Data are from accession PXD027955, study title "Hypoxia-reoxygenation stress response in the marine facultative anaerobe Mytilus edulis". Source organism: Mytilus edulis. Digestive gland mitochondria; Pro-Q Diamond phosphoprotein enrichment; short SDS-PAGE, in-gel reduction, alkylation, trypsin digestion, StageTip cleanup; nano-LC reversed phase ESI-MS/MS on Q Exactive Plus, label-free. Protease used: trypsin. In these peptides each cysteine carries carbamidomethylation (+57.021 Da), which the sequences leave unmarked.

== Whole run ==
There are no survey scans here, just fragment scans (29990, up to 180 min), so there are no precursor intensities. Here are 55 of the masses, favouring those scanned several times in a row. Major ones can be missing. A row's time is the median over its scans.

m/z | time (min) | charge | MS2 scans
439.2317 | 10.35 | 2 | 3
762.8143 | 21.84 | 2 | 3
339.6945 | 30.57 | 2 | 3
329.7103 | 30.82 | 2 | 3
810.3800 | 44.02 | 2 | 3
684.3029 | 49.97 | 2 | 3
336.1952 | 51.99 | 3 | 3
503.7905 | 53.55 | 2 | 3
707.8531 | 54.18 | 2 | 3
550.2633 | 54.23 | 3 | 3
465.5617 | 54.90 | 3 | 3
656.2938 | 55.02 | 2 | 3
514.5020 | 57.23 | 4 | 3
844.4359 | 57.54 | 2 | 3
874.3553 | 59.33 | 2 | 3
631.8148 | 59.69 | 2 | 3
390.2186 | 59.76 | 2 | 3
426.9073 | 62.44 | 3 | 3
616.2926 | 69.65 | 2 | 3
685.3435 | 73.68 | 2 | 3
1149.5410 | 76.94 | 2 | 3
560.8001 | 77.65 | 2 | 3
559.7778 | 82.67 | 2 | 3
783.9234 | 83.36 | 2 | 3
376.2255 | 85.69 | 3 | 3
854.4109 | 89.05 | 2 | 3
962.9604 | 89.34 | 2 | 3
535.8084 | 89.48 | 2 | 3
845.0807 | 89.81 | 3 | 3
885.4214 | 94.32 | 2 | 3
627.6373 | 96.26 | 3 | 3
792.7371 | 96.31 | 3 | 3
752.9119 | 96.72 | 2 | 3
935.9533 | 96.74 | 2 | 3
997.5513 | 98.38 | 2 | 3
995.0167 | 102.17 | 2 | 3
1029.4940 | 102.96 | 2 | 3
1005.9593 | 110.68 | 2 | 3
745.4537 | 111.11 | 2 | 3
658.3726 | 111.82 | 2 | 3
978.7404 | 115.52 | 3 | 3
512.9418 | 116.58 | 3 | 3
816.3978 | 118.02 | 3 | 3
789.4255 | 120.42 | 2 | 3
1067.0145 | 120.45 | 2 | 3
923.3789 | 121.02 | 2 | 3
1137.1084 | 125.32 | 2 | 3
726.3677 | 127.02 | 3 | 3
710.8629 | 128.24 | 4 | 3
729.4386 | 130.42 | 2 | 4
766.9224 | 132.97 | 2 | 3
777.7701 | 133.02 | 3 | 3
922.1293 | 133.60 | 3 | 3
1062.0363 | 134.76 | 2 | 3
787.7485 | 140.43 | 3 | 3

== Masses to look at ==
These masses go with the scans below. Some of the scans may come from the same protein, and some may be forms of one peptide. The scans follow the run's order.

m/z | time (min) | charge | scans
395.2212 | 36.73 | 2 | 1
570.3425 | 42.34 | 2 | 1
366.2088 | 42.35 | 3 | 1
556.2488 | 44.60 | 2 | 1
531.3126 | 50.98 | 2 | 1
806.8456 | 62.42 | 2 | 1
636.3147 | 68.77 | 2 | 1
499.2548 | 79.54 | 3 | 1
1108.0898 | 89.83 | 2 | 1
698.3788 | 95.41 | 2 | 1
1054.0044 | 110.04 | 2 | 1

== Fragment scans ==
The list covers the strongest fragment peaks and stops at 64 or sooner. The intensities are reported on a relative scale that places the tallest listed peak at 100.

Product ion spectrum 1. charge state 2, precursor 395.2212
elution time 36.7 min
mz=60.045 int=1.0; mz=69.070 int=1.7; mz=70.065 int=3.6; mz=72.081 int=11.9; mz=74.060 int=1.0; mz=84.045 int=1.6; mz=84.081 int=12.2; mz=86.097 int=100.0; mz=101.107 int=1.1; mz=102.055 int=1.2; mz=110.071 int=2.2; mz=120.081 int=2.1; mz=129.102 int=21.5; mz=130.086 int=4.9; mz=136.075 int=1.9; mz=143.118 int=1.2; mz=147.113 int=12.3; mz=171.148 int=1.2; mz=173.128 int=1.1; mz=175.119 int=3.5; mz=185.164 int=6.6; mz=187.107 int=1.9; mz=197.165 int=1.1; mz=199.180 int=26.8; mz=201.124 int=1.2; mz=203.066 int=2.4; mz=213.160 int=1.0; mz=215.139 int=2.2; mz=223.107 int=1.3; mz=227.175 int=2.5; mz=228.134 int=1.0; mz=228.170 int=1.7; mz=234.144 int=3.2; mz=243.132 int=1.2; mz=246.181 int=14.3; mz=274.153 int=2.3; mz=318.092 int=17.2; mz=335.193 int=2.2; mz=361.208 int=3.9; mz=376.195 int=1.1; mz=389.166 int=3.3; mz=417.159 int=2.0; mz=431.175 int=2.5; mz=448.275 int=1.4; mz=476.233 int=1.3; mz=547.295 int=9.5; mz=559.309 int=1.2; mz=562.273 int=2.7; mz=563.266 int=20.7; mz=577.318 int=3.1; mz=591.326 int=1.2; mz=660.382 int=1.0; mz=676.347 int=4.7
Explained peaks: y1 +K at 147.11, y2 +V at 246.18, y3 +D at 361.21, y4 +D at 476.23, y5 +S at 563.27, y6 +I at 676.35, b2 +LI at 227.18, y1-H2O at 129.10, y1-NH3 at 130.09, y2-H2O at 228.17, a2 at 199.18, int. IS-CO at 173.13, int. IS at 201.12, int. SD at 203.07, int. SDD at 318.09, int. SDDV at 417.16, int. ISDD at 431.18, imm(S) at 60.05, imm(V) at 72.08, imm(K-NH3) at 84.08, imm(L/I) at 86.10, imm(K) at 101.11
Sequences that fit:
#1 LISDDVK (confidence 99%)
Source protein: Vacuolar protein sorting-associated protein 29 (MEDL_41034, A0A8S3TBR9)

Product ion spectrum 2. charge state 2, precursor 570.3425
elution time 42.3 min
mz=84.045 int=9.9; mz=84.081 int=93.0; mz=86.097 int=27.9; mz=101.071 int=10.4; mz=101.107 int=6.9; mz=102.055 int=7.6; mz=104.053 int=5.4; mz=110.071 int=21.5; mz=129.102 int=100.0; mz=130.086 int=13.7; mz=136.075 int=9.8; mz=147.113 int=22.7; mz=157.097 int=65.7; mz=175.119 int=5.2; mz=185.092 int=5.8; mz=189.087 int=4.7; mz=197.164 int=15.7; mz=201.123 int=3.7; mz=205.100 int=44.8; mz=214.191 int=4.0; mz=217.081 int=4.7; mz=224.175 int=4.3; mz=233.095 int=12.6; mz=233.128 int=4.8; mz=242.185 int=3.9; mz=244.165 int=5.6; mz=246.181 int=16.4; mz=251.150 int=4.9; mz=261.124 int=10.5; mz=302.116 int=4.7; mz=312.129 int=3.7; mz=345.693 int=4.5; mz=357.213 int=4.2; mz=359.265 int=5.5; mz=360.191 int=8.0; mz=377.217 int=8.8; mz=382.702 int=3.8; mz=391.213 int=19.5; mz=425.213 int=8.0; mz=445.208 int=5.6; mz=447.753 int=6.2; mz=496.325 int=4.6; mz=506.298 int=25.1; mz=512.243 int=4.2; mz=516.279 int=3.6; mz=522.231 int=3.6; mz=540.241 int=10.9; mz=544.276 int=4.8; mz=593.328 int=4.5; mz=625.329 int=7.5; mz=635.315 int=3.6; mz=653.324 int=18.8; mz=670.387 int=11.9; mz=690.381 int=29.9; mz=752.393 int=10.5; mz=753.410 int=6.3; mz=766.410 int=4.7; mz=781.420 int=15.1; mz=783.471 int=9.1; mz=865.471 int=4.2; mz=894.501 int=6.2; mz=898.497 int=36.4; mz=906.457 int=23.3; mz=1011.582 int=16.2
Explained peaks: y1 +K at 147.11, y2 +V at 246.18, y3 +L at 359.27, y4 +H at 496.33, y6 +SS at 670.39, y7 +I at 783.47, y8 +D at 898.50, y9 +I at 1011.58, y9++ at 506.30, b2 +KI at 242.19, b3 +D at 357.21, b7 at 781.42, b7++ at 391.21, b8 +L at 894.50, b8++ at 447.75, y1-H2O at 129.10, y1-NH3 at 130.09, b2-H2O at 224.18, b7-NH3++ at 382.70, a1 at 101.11, a2 at 214.19, int. SSH at 312.13, int. ISSH at 425.21, imm(K-NH3) at 84.08, imm(L/I) at 86.10, imm(H) at 110.07
Sequences that fit:
#1 KIDISSHLVK (confidence 99%)
Source protein: Dolichyl-diphosphooligosaccharide--protein glycosyltransferase subunit 1 (MEDL_18296, A0A8S3R481)

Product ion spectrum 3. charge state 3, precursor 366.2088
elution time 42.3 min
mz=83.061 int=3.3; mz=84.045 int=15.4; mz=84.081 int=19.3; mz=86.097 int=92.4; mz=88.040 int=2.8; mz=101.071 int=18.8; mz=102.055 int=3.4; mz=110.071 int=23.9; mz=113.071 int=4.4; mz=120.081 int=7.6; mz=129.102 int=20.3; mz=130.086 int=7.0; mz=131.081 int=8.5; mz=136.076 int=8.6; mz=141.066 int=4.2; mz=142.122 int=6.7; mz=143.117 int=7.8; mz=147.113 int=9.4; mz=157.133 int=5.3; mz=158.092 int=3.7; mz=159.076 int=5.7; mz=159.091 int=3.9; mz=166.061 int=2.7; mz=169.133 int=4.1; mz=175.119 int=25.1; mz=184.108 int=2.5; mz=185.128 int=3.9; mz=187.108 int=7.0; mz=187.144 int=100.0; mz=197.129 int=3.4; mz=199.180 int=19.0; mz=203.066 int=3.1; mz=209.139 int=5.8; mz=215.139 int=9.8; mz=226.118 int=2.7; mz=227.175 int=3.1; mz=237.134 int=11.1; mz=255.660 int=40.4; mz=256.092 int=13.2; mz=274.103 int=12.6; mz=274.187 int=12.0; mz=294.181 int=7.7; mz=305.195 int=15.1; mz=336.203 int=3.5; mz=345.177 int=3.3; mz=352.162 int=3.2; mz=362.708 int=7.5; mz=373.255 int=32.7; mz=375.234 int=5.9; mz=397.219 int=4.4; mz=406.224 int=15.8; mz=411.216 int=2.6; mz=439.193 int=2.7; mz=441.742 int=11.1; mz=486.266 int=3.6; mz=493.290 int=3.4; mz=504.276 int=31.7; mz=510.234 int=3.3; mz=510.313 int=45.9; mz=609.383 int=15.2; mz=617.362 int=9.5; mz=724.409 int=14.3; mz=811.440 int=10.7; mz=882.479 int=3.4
Explained peaks: y1 +R at 175.12, y2 +V at 274.19, y3 +V at 373.26, y4 +H at 510.31, y4++ at 255.66, y5 +V at 609.38, y5++ at 305.20, y6 +D at 724.41, y6++ at 362.71, y7 +S at 811.44, y7++ at 406.22, y8 +A at 882.48, y8++ at 441.74, b2 +TL at 215.14, y1-NH3 at 158.09, y4-NH3 at 493.29, y7-H2O++ at 397.22, b2-H2O at 197.13, a2 at 187.14, int. AS-CO at 131.08, int. AS-H2O at 141.07, int. LA-CO at 157.13, int. AS at 159.08, int. LA at 185.13, int. SD at 203.07, int. VH-CO at 209.14, int. VH at 237.13, int. ASD-H2O at 256.09, int. ASD at 274.10, int. VHV at 336.20, int. DVH at 352.16, int. SDVH at 439.19, imm(L/I) at 86.10, imm(D) at 88.04, imm(H) at 110.07
Sequences that fit:
#1 TLASDVHVVR (confidence 99%)
Source protein: Vacuolar protein sorting-associated protein 29 (MEDL_41034, A0A8S3TBR9)

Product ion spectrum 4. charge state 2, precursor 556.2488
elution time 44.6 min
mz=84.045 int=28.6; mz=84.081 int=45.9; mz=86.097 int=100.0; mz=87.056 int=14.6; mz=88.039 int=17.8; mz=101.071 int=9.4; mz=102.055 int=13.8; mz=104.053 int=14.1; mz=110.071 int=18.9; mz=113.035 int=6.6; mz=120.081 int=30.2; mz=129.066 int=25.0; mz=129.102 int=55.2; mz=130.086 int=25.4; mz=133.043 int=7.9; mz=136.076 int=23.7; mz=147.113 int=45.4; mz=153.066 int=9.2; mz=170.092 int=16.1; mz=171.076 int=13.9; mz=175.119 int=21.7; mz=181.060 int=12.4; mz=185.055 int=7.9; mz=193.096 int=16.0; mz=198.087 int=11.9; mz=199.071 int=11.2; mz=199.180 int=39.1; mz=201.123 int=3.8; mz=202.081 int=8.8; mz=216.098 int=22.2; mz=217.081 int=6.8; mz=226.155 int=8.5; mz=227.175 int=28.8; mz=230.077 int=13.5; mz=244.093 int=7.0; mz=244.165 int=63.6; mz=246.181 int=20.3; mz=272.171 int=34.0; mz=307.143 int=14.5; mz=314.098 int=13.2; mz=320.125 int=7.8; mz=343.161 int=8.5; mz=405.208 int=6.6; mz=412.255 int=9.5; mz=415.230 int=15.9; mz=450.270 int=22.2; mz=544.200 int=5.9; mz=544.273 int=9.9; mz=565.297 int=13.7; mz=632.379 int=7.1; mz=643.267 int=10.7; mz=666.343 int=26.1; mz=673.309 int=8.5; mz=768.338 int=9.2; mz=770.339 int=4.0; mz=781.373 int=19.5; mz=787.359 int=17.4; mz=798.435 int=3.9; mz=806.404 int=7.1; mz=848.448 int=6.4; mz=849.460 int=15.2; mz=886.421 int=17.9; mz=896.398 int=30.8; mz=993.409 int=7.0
Explained peaks: y1 +K at 147.11, y2 +V at 246.18, y4 +GF at 450.27, y5 +D at 565.30, y6 +T at 666.34, y7 +D at 781.37, y8 +D at 896.40, b2 +TN at 216.10, y1-H2O at 129.10, y1-NH3 at 130.09, y9-NH3 at 993.41, b2-H2O at 198.09, b2-NH3 at 199.07, b3-NH3 at 314.10, int. DGF at 320.13, imm(K-NH3) at 84.08, imm(N) at 87.06, imm(D) at 88.04, imm(F) at 120.08
Sequences that fit:
#1 TNDDTDGFVK (confidence 99%)
Source protein: Dihydrolipoyl dehydrogenase (MEDL_52806, A0A8S3UE98)

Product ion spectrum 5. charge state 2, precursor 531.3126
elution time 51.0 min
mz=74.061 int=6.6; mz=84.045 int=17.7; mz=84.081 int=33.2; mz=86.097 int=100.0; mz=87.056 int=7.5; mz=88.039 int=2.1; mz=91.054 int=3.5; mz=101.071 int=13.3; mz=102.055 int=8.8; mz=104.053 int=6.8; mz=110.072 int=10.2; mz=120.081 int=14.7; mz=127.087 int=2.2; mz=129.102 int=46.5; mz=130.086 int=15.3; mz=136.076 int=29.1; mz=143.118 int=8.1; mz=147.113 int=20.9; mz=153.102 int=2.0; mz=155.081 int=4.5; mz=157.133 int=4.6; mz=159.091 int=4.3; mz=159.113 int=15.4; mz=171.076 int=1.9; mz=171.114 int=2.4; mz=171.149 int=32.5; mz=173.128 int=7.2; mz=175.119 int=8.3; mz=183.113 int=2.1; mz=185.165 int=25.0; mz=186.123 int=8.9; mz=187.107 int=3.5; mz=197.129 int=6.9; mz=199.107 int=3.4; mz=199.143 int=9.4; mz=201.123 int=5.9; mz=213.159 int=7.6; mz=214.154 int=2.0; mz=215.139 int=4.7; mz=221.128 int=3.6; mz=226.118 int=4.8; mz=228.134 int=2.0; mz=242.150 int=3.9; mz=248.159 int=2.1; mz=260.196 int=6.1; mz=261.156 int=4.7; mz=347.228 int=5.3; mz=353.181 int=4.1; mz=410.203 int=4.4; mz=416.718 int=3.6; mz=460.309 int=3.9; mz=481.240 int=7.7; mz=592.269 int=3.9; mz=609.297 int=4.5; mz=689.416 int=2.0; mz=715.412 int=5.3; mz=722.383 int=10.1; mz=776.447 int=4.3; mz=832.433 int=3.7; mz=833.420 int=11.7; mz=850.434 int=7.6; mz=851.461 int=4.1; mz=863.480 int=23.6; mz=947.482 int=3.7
Explained peaks: y1 +K at 147.11, y2 +L at 260.20, y3 +S at 347.23, y4 +L at 460.31, y7 +TGA at 689.42, y8 +S at 776.45, y9 +S at 863.48, b2 +VV at 199.14, y1-H2O at 129.10, y1-NH3 at 130.09, a2 at 171.15, int. GAL at 242.15, imm(T) at 74.06, imm(K-NH3) at 84.08, imm(L/I) at 86.10
Sequences that fit:
#1 VVSSTGALSLK (confidence 99%)
Source protein: Dihydrolipoyl dehydrogenase (MEDL_52806, A0A8S3UE98)

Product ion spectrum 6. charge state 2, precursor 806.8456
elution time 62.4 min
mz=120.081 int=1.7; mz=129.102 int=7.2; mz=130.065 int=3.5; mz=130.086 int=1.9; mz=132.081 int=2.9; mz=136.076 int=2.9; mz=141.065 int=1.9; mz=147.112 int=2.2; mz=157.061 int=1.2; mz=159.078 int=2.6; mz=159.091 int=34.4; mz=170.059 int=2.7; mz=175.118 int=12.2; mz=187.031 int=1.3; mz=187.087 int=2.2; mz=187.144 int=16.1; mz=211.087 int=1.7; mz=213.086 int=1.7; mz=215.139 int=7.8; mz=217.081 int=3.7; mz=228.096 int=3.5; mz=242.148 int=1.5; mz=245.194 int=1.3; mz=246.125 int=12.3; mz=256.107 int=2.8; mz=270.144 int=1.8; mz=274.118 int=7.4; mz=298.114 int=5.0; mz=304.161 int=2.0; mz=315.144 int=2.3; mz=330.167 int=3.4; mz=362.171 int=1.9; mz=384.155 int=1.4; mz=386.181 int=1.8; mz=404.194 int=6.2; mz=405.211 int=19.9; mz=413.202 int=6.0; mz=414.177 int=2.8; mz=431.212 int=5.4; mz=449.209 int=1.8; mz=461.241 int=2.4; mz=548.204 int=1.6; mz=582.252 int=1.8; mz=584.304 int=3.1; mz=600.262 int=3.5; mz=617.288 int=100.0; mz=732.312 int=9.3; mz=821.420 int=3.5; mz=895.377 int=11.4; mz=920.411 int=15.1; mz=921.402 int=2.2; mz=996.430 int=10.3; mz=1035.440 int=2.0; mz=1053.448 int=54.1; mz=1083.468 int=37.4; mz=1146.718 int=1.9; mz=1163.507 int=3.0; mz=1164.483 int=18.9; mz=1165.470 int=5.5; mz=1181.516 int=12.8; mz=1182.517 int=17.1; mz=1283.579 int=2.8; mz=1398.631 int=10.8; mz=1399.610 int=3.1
Explained peaks: y1 +R at 175.12, y2 +E at 304.16, y3 +T at 405.21, y5 +PD at 617.29, y6 +D at 732.31, y7 +Y at 895.38, y8 +T at 996.43, y9 +G at 1053.45, y10 +Q at 1181.52, b2 +AS at 159.08, y5-NH3 at 600.26, y9-H2O at 1035.44, y10-H2O at 1163.51, y10-NH3 at 1164.48, y10-H2O++ at 582.25, b2-H2O at 141.07, b3-H2O at 228.10, b4-H2O at 414.18, int. DP at 213.09, int. DT at 217.08, int. SW-CO at 246.13, int. SW-H2O at 256.11, int. SW at 274.12, int. WQ at 315.14, imm(Y) at 136.08, imm(W) at 159.09, y10 isotope at 1182.52
Sequences that fit:
#1 ASSWQGTYDPDTER (confidence 99%)
Source protein: GCR1 (MEDL_28517, A0A8S3RYM9)

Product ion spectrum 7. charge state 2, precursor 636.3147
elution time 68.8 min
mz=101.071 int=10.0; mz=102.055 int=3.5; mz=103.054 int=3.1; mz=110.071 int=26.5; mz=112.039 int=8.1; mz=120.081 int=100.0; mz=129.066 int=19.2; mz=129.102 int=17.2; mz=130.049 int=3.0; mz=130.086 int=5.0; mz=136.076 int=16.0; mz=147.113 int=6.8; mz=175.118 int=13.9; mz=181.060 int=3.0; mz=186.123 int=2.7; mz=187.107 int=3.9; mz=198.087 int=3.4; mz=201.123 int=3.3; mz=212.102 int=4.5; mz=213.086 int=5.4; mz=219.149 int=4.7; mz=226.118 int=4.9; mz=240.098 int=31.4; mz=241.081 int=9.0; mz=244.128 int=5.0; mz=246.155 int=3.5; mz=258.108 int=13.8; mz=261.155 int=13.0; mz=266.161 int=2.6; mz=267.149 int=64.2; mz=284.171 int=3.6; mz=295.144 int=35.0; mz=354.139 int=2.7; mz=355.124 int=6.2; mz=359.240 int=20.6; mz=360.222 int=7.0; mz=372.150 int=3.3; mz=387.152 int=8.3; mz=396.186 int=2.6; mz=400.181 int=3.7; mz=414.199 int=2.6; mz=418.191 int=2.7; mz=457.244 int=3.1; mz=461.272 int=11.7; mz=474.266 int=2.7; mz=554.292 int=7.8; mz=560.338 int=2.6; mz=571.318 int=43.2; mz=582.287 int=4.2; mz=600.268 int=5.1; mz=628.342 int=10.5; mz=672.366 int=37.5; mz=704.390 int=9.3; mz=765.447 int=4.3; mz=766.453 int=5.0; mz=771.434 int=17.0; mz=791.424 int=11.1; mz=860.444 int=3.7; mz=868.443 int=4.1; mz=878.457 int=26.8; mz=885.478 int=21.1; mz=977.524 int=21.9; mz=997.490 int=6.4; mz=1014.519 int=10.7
Explained peaks: y1 +R at 175.12, y2 +A at 246.16, y3 +L at 359.24, y4 +D at 474.27, y5 +P at 571.32, y6 +T at 672.37, y7 +V at 771.43, y8 +N at 885.48, y9 +E at 1014.52, b1 +(ac)-S at 130.05, b2 +Q at 258.11, b3 +E at 387.15, y4-NH3 at 457.24, y5-NH3 at 554.29, y8-NH3 at 868.44, y9-NH3 at 997.49, b2-H2O at 240.10, b2-NH3 at 241.08, a1 at 102.06, int. QEN-H2O at 354.14, int. QEN at 372.15, imm(Q) at 101.07
Sequences that fit:
#1 (ac)-SQENVTPDLAR (confidence 99%)
Source protein: E1.3.3.6 (MEDL_18274, A0A8S3R848)
Likely interfering peptide: FFVSSGSVTVNK, charge 2, m/z 636.34; its peaks: y1 at 147.11, y2 at 261.16, b2 at 295.14, y3 at 360.22, y4 at 461.27, y5 at 560.34, y7 at 704.39, y8 at 791.42, y9 at 878.46, y10 at 977.52

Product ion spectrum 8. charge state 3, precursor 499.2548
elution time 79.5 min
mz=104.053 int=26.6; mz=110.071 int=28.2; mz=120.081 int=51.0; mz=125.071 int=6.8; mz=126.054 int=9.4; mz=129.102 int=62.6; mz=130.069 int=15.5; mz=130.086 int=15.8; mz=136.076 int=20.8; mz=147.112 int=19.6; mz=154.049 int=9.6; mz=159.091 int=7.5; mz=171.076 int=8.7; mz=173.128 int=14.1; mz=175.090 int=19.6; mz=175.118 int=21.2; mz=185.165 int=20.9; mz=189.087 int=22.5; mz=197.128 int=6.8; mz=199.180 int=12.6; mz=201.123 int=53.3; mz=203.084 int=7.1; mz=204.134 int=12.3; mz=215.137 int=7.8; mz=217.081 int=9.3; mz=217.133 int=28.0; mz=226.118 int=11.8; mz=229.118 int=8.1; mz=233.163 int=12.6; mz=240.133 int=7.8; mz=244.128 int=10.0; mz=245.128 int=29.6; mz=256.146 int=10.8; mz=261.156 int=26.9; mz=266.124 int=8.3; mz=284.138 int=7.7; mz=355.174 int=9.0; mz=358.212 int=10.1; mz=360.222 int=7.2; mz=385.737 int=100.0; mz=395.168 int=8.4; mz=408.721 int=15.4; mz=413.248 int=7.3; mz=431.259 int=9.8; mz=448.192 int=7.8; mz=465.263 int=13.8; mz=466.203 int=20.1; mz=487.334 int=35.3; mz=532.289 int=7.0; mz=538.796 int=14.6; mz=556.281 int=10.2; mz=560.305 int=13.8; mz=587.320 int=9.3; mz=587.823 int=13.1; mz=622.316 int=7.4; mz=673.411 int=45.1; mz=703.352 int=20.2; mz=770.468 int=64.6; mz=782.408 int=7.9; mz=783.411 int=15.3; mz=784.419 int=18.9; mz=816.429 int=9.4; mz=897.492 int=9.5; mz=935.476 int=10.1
Explained peaks: y1 +K at 147.11, y2 +N at 261.16, y3 +V at 360.22, y4 +A at 431.26, y5 +E at 560.31, y8 +DFL at 935.48, y9++ +K at 532.29, b2 +MA at 203.08, y1-H2O at 129.10, y1-NH3 at 130.09, y2-NH3 at 244.13, y4-H2O at 413.25, a2 at 175.09, imm(M) at 104.05, imm(F) at 120.08
Sequences that fit:
#1 MATEKDFLEAVNK (confidence 99%)
Source protein: 26S proteasome regulatory subunit 7 (MEDL_42915, A0A8S3T990)

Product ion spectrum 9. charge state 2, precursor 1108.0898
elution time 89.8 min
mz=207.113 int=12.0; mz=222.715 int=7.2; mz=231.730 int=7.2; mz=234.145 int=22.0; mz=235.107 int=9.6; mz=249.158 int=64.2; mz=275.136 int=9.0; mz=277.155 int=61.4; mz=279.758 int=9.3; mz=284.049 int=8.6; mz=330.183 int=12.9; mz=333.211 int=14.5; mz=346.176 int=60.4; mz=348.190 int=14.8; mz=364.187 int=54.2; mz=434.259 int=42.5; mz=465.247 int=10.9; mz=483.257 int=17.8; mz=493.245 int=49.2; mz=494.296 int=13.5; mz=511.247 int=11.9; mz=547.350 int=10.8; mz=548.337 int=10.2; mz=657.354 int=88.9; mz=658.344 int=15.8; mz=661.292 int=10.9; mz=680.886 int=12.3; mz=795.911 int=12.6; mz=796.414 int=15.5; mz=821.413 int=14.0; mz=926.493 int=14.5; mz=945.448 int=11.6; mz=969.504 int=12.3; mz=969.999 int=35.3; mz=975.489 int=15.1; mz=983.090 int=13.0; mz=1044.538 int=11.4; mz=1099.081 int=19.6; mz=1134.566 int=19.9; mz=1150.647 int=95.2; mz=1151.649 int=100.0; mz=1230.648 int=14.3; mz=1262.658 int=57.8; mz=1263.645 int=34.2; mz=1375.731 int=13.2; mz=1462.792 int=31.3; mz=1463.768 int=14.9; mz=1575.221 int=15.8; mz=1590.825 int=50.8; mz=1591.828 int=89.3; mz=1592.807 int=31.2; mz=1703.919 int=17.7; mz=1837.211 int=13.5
Explained peaks: y2 +SK at 234.15, y3 +V at 333.21, y4 +T at 434.26, y5 +L at 547.35, y10 at 1134.57, y11 +K at 1262.66, y12 +I at 1375.73, y13 +S at 1462.79, y15 +GA at 1590.83, y15++ at 795.91, y16 +I at 1703.92, y18++ +SF at 969.50, b2 +YL at 277.16, b3 +S at 364.19, b4 +F at 511.25, b3-H2O at 346.18, b4-H2O at 493.25, b8-H2O at 821.41, a2 at 249.16, a4 at 483.26, parent-NH3++ at 1099.08, int. SF-CO at 207.11, int. SF at 235.11, int. LSF-H2O at 330.18, int. LSF at 348.19, y15++ isotope at 796.41, y18++ isotope at 970.00, y15 isotope at 1591.83
Sequences that fit:
#1 YLSFIGASIKDDDNKLTVSK at M+1 (confidence 99%)
Source protein: Dolichyl-diphosphooligosaccharide--protein glycosyltransferase subunit 1 (MEDL_18296, A0A8S3R481)

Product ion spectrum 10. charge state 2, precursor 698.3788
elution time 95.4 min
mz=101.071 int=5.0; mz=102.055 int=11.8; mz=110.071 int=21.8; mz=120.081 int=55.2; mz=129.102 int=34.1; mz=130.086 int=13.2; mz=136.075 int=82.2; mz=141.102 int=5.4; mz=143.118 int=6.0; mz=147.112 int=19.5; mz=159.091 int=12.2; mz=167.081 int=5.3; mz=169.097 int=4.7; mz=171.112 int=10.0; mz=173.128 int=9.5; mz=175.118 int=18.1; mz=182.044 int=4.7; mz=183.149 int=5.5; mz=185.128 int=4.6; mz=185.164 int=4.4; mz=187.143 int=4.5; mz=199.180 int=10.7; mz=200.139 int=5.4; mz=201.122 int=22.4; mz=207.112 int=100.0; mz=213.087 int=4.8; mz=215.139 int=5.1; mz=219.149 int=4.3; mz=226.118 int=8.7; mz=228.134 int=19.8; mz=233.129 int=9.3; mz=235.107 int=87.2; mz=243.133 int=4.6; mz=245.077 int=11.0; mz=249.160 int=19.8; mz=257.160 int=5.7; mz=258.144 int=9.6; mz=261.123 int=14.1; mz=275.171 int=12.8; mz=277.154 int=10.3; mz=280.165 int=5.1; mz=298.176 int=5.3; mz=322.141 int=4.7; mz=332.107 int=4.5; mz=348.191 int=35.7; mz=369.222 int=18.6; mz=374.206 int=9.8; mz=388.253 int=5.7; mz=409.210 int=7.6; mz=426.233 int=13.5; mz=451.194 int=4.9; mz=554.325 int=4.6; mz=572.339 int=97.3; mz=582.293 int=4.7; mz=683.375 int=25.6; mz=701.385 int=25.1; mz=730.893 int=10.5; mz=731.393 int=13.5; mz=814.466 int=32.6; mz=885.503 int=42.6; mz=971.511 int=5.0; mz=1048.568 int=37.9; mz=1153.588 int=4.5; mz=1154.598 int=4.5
Explained peaks: y1 +K at 147.11, y2 +Q at 275.17, y3 +L at 388.25, y5 +PS at 572.34, y6 +E at 701.39, y7 +I at 814.47, y8 +A at 885.50, y9 +Y at 1048.57, b2 +SF at 235.11, b3 +L at 348.19, b5 +YA at 582.29, y1-H2O at 129.10, y1-NH3 at 130.09, y2-H2O at 257.16, y2-NH3 at 258.14, y5-H2O at 554.33, y6-H2O at 683.38, a2 at 207.11, int. SL-CO at 173.13, int. AI at 185.13, int. SL at 201.12, int. IE-CO at 215.14, int. IE at 243.13, int. LY-CO at 249.16, int. LY at 277.15, int. PSL-H2O at 280.17, int. PSL at 298.18, int. PSLQ at 426.23, imm(Q) at 101.07, imm(E) at 102.06, imm(F) at 120.08, imm(Y) at 136.08
Sequences that fit:
#1 SFLYAIEPSLQK (confidence 99%)
Source protein: Dolichyl-diphosphooligosaccharide--protein glycosyltransferase subunit 1 (MEDL_18296, A0A8S3R481)

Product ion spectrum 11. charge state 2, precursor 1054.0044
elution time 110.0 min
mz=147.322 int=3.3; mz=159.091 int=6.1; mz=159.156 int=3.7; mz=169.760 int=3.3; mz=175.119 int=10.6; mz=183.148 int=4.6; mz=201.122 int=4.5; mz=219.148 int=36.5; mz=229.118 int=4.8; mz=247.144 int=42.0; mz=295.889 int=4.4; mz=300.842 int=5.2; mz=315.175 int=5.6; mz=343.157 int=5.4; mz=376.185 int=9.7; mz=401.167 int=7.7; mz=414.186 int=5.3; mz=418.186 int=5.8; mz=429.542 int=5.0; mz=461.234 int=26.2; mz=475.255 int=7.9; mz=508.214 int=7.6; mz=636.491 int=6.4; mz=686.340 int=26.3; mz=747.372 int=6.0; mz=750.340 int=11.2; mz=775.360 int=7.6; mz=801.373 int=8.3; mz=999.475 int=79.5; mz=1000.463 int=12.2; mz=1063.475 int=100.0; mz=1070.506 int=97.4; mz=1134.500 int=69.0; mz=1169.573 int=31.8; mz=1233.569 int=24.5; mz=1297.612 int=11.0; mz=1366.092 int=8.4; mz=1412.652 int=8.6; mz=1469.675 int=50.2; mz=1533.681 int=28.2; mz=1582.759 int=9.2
Explained peaks: y1 +R at 175.12, y4 +EGM(ox) at 508.21, y6 +IE at 750.34, y9 +PTD at 1063.48, y10 +A at 1134.50, y11 +V at 1233.57, y14 +GDQ at 1533.68, b2 +FV at 247.14, b4 +VD at 461.23, y3-CH4SO at 315.18, y6-CH4SO at 686.34, y7-CH4SO at 801.37, y10-CH4SO at 1070.51, y11-CH4SO at 1169.57, y13-CH4SO at 1412.65, y14-CH4SO at 1469.68, b15-NH3 at 1582.76, a2 at 219.15, int. DL-CO at 201.12, int. DL at 229.12, int. DQV at 343.16, int. DLGD at 401.17
Sequences that fit:
#1 FVVDLGDQVAPTDIEEGM(ox)R (confidence 99%)
Source protein: 26S proteasome regulatory subunit 7 (MEDL_42915, A0A8S3T990)

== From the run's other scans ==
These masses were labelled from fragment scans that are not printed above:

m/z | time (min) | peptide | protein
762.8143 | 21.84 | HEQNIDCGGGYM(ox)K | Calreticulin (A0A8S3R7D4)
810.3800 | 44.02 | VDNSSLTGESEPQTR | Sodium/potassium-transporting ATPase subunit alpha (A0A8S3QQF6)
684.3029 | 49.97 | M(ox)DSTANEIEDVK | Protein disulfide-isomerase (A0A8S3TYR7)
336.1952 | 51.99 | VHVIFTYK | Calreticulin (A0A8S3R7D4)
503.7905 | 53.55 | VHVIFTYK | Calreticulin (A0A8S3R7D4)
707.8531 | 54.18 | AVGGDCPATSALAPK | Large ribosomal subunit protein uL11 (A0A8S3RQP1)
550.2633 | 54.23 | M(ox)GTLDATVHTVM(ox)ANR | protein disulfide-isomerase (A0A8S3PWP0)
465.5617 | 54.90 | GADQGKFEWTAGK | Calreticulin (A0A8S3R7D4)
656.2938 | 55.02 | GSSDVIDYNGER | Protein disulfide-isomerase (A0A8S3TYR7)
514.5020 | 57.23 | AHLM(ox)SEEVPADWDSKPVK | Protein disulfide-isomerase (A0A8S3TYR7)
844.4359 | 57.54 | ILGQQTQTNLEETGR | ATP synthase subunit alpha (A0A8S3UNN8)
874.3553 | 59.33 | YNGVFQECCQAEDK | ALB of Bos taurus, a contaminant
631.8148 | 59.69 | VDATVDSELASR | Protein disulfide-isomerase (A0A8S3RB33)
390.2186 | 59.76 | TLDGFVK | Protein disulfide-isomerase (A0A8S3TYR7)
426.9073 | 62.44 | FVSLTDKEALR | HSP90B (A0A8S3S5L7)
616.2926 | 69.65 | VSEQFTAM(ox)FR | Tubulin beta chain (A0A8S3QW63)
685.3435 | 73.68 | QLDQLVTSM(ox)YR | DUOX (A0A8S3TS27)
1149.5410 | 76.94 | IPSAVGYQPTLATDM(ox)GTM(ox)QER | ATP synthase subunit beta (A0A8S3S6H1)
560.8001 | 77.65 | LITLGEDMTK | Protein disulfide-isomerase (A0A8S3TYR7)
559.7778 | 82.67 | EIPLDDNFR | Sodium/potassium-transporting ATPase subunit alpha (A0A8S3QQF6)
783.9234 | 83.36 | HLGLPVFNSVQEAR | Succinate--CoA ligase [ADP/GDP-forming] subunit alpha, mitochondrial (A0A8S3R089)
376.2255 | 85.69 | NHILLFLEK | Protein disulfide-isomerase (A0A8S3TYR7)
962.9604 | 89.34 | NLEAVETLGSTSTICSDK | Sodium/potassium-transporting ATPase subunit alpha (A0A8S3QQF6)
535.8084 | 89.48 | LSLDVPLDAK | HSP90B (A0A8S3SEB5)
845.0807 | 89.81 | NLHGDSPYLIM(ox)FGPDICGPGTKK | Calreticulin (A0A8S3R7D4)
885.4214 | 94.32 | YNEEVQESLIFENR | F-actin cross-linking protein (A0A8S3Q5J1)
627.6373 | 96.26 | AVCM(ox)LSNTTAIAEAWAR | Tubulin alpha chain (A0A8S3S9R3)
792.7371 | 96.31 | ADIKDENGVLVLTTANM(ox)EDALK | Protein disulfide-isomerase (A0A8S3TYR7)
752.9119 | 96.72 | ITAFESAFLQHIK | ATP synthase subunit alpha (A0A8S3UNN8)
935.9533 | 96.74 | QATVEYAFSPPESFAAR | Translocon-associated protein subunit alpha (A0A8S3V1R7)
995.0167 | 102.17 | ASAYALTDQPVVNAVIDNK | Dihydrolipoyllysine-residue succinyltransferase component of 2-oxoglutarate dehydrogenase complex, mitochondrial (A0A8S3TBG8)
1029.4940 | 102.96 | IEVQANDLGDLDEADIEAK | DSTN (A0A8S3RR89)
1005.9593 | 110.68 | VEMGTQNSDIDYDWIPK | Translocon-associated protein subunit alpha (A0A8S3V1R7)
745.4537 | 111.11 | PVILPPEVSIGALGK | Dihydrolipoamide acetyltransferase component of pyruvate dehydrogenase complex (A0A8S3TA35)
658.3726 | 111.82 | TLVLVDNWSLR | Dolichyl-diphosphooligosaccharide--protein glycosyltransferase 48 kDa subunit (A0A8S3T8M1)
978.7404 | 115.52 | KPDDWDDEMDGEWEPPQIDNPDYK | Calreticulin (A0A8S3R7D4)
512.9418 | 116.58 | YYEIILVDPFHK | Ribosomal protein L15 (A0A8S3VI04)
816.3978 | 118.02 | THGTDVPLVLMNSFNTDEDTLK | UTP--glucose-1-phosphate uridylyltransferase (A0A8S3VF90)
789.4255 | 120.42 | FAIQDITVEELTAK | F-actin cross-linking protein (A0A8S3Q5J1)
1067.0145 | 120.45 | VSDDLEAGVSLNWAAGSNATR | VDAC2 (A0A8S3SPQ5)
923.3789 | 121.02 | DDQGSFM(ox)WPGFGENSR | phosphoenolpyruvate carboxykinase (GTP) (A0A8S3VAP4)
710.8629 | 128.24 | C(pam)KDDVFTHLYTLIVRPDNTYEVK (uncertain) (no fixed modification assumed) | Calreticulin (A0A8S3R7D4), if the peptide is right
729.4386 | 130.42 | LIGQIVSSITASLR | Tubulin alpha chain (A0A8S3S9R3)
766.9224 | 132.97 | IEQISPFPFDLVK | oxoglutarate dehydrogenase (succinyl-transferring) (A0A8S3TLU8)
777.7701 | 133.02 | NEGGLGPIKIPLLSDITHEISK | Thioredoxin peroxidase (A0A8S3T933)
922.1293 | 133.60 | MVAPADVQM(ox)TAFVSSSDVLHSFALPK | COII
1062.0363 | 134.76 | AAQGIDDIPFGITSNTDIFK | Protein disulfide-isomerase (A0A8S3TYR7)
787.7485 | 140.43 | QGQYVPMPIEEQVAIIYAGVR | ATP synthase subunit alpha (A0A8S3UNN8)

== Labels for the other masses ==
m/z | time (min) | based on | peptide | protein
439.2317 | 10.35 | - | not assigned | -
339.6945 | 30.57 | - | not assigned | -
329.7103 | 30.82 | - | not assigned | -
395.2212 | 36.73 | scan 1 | LISDDVK | Vacuolar protein sorting-associated protein 29 (A0A8S3TBR9)
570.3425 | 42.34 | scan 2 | KIDISSHLVK | Dolichyl-diphosphooligosaccharide--protein glycosyltransferase subunit 1 (A0A8S3R481)
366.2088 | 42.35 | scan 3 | TLASDVHVVR | Vacuolar protein sorting-associated protein 29 (A0A8S3TBR9)
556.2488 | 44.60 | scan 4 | TNDDTDGFVK | Dihydrolipoyl dehydrogenase (A0A8S3UE98)
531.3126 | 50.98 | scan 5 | VVSSTGALSLK | Dihydrolipoyl dehydrogenase (A0A8S3UE98)
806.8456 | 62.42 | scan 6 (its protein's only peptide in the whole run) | ASSWQGTYDPDTER | GCR1 (A0A8S3RYM9) (rests on one peptide)
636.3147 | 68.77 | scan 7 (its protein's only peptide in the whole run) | (ac)-SQENVTPDLAR | E1.3.3.6 (A0A8S3R848) (rests on one peptide)
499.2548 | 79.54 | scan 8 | MATEKDFLEAVNK | 26S proteasome regulatory subunit 7 (A0A8S3T990)
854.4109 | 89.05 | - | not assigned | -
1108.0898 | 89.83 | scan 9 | YLSFIGASIKDDDNKLTVSK at M+1 | Dolichyl-diphosphooligosaccharide--protein glycosyltransferase subunit 1 (A0A8S3R481)
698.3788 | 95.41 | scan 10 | SFLYAIEPSLQK | Dolichyl-diphosphooligosaccharide--protein glycosyltransferase subunit 1 (A0A8S3R481)
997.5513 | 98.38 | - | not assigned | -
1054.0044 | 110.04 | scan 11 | FVVDLGDQVAPTDIEEGM(ox)R | 26S proteasome regulatory subunit 7 (A0A8S3T990)
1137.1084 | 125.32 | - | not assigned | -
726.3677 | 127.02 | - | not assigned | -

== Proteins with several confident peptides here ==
- Scans 1 and 3: 2 peptides of Vacuolar protein sorting-associated protein 29 (MEDL_41034, A0A8S3TBR9). These scans cover residues 51-60 and 167-173 of its 185 residues.
- Scans 2, 9 and 10: 3 peptides of Dolichyl-diphosphooligosaccharide--protein glycosyltransferase subunit 1 (MEDL_18296, A0A8S3R481). These scans cover residues 594-603 and 620-651 of its 1088 residues.
- Scans 4 and 5: 2 peptides of Dihydrolipoyl dehydrogenase (MEDL_52806, A0A8S3UE98). These scans cover residues 196-206 and 413-422 of its 491 residues.
- Scans 8 and 11: 2 peptides of 26S proteasome regulatory subunit 7 (MEDL_42915, A0A8S3T990). These scans cover residues 123-141 and 405-417 of its 435 residues.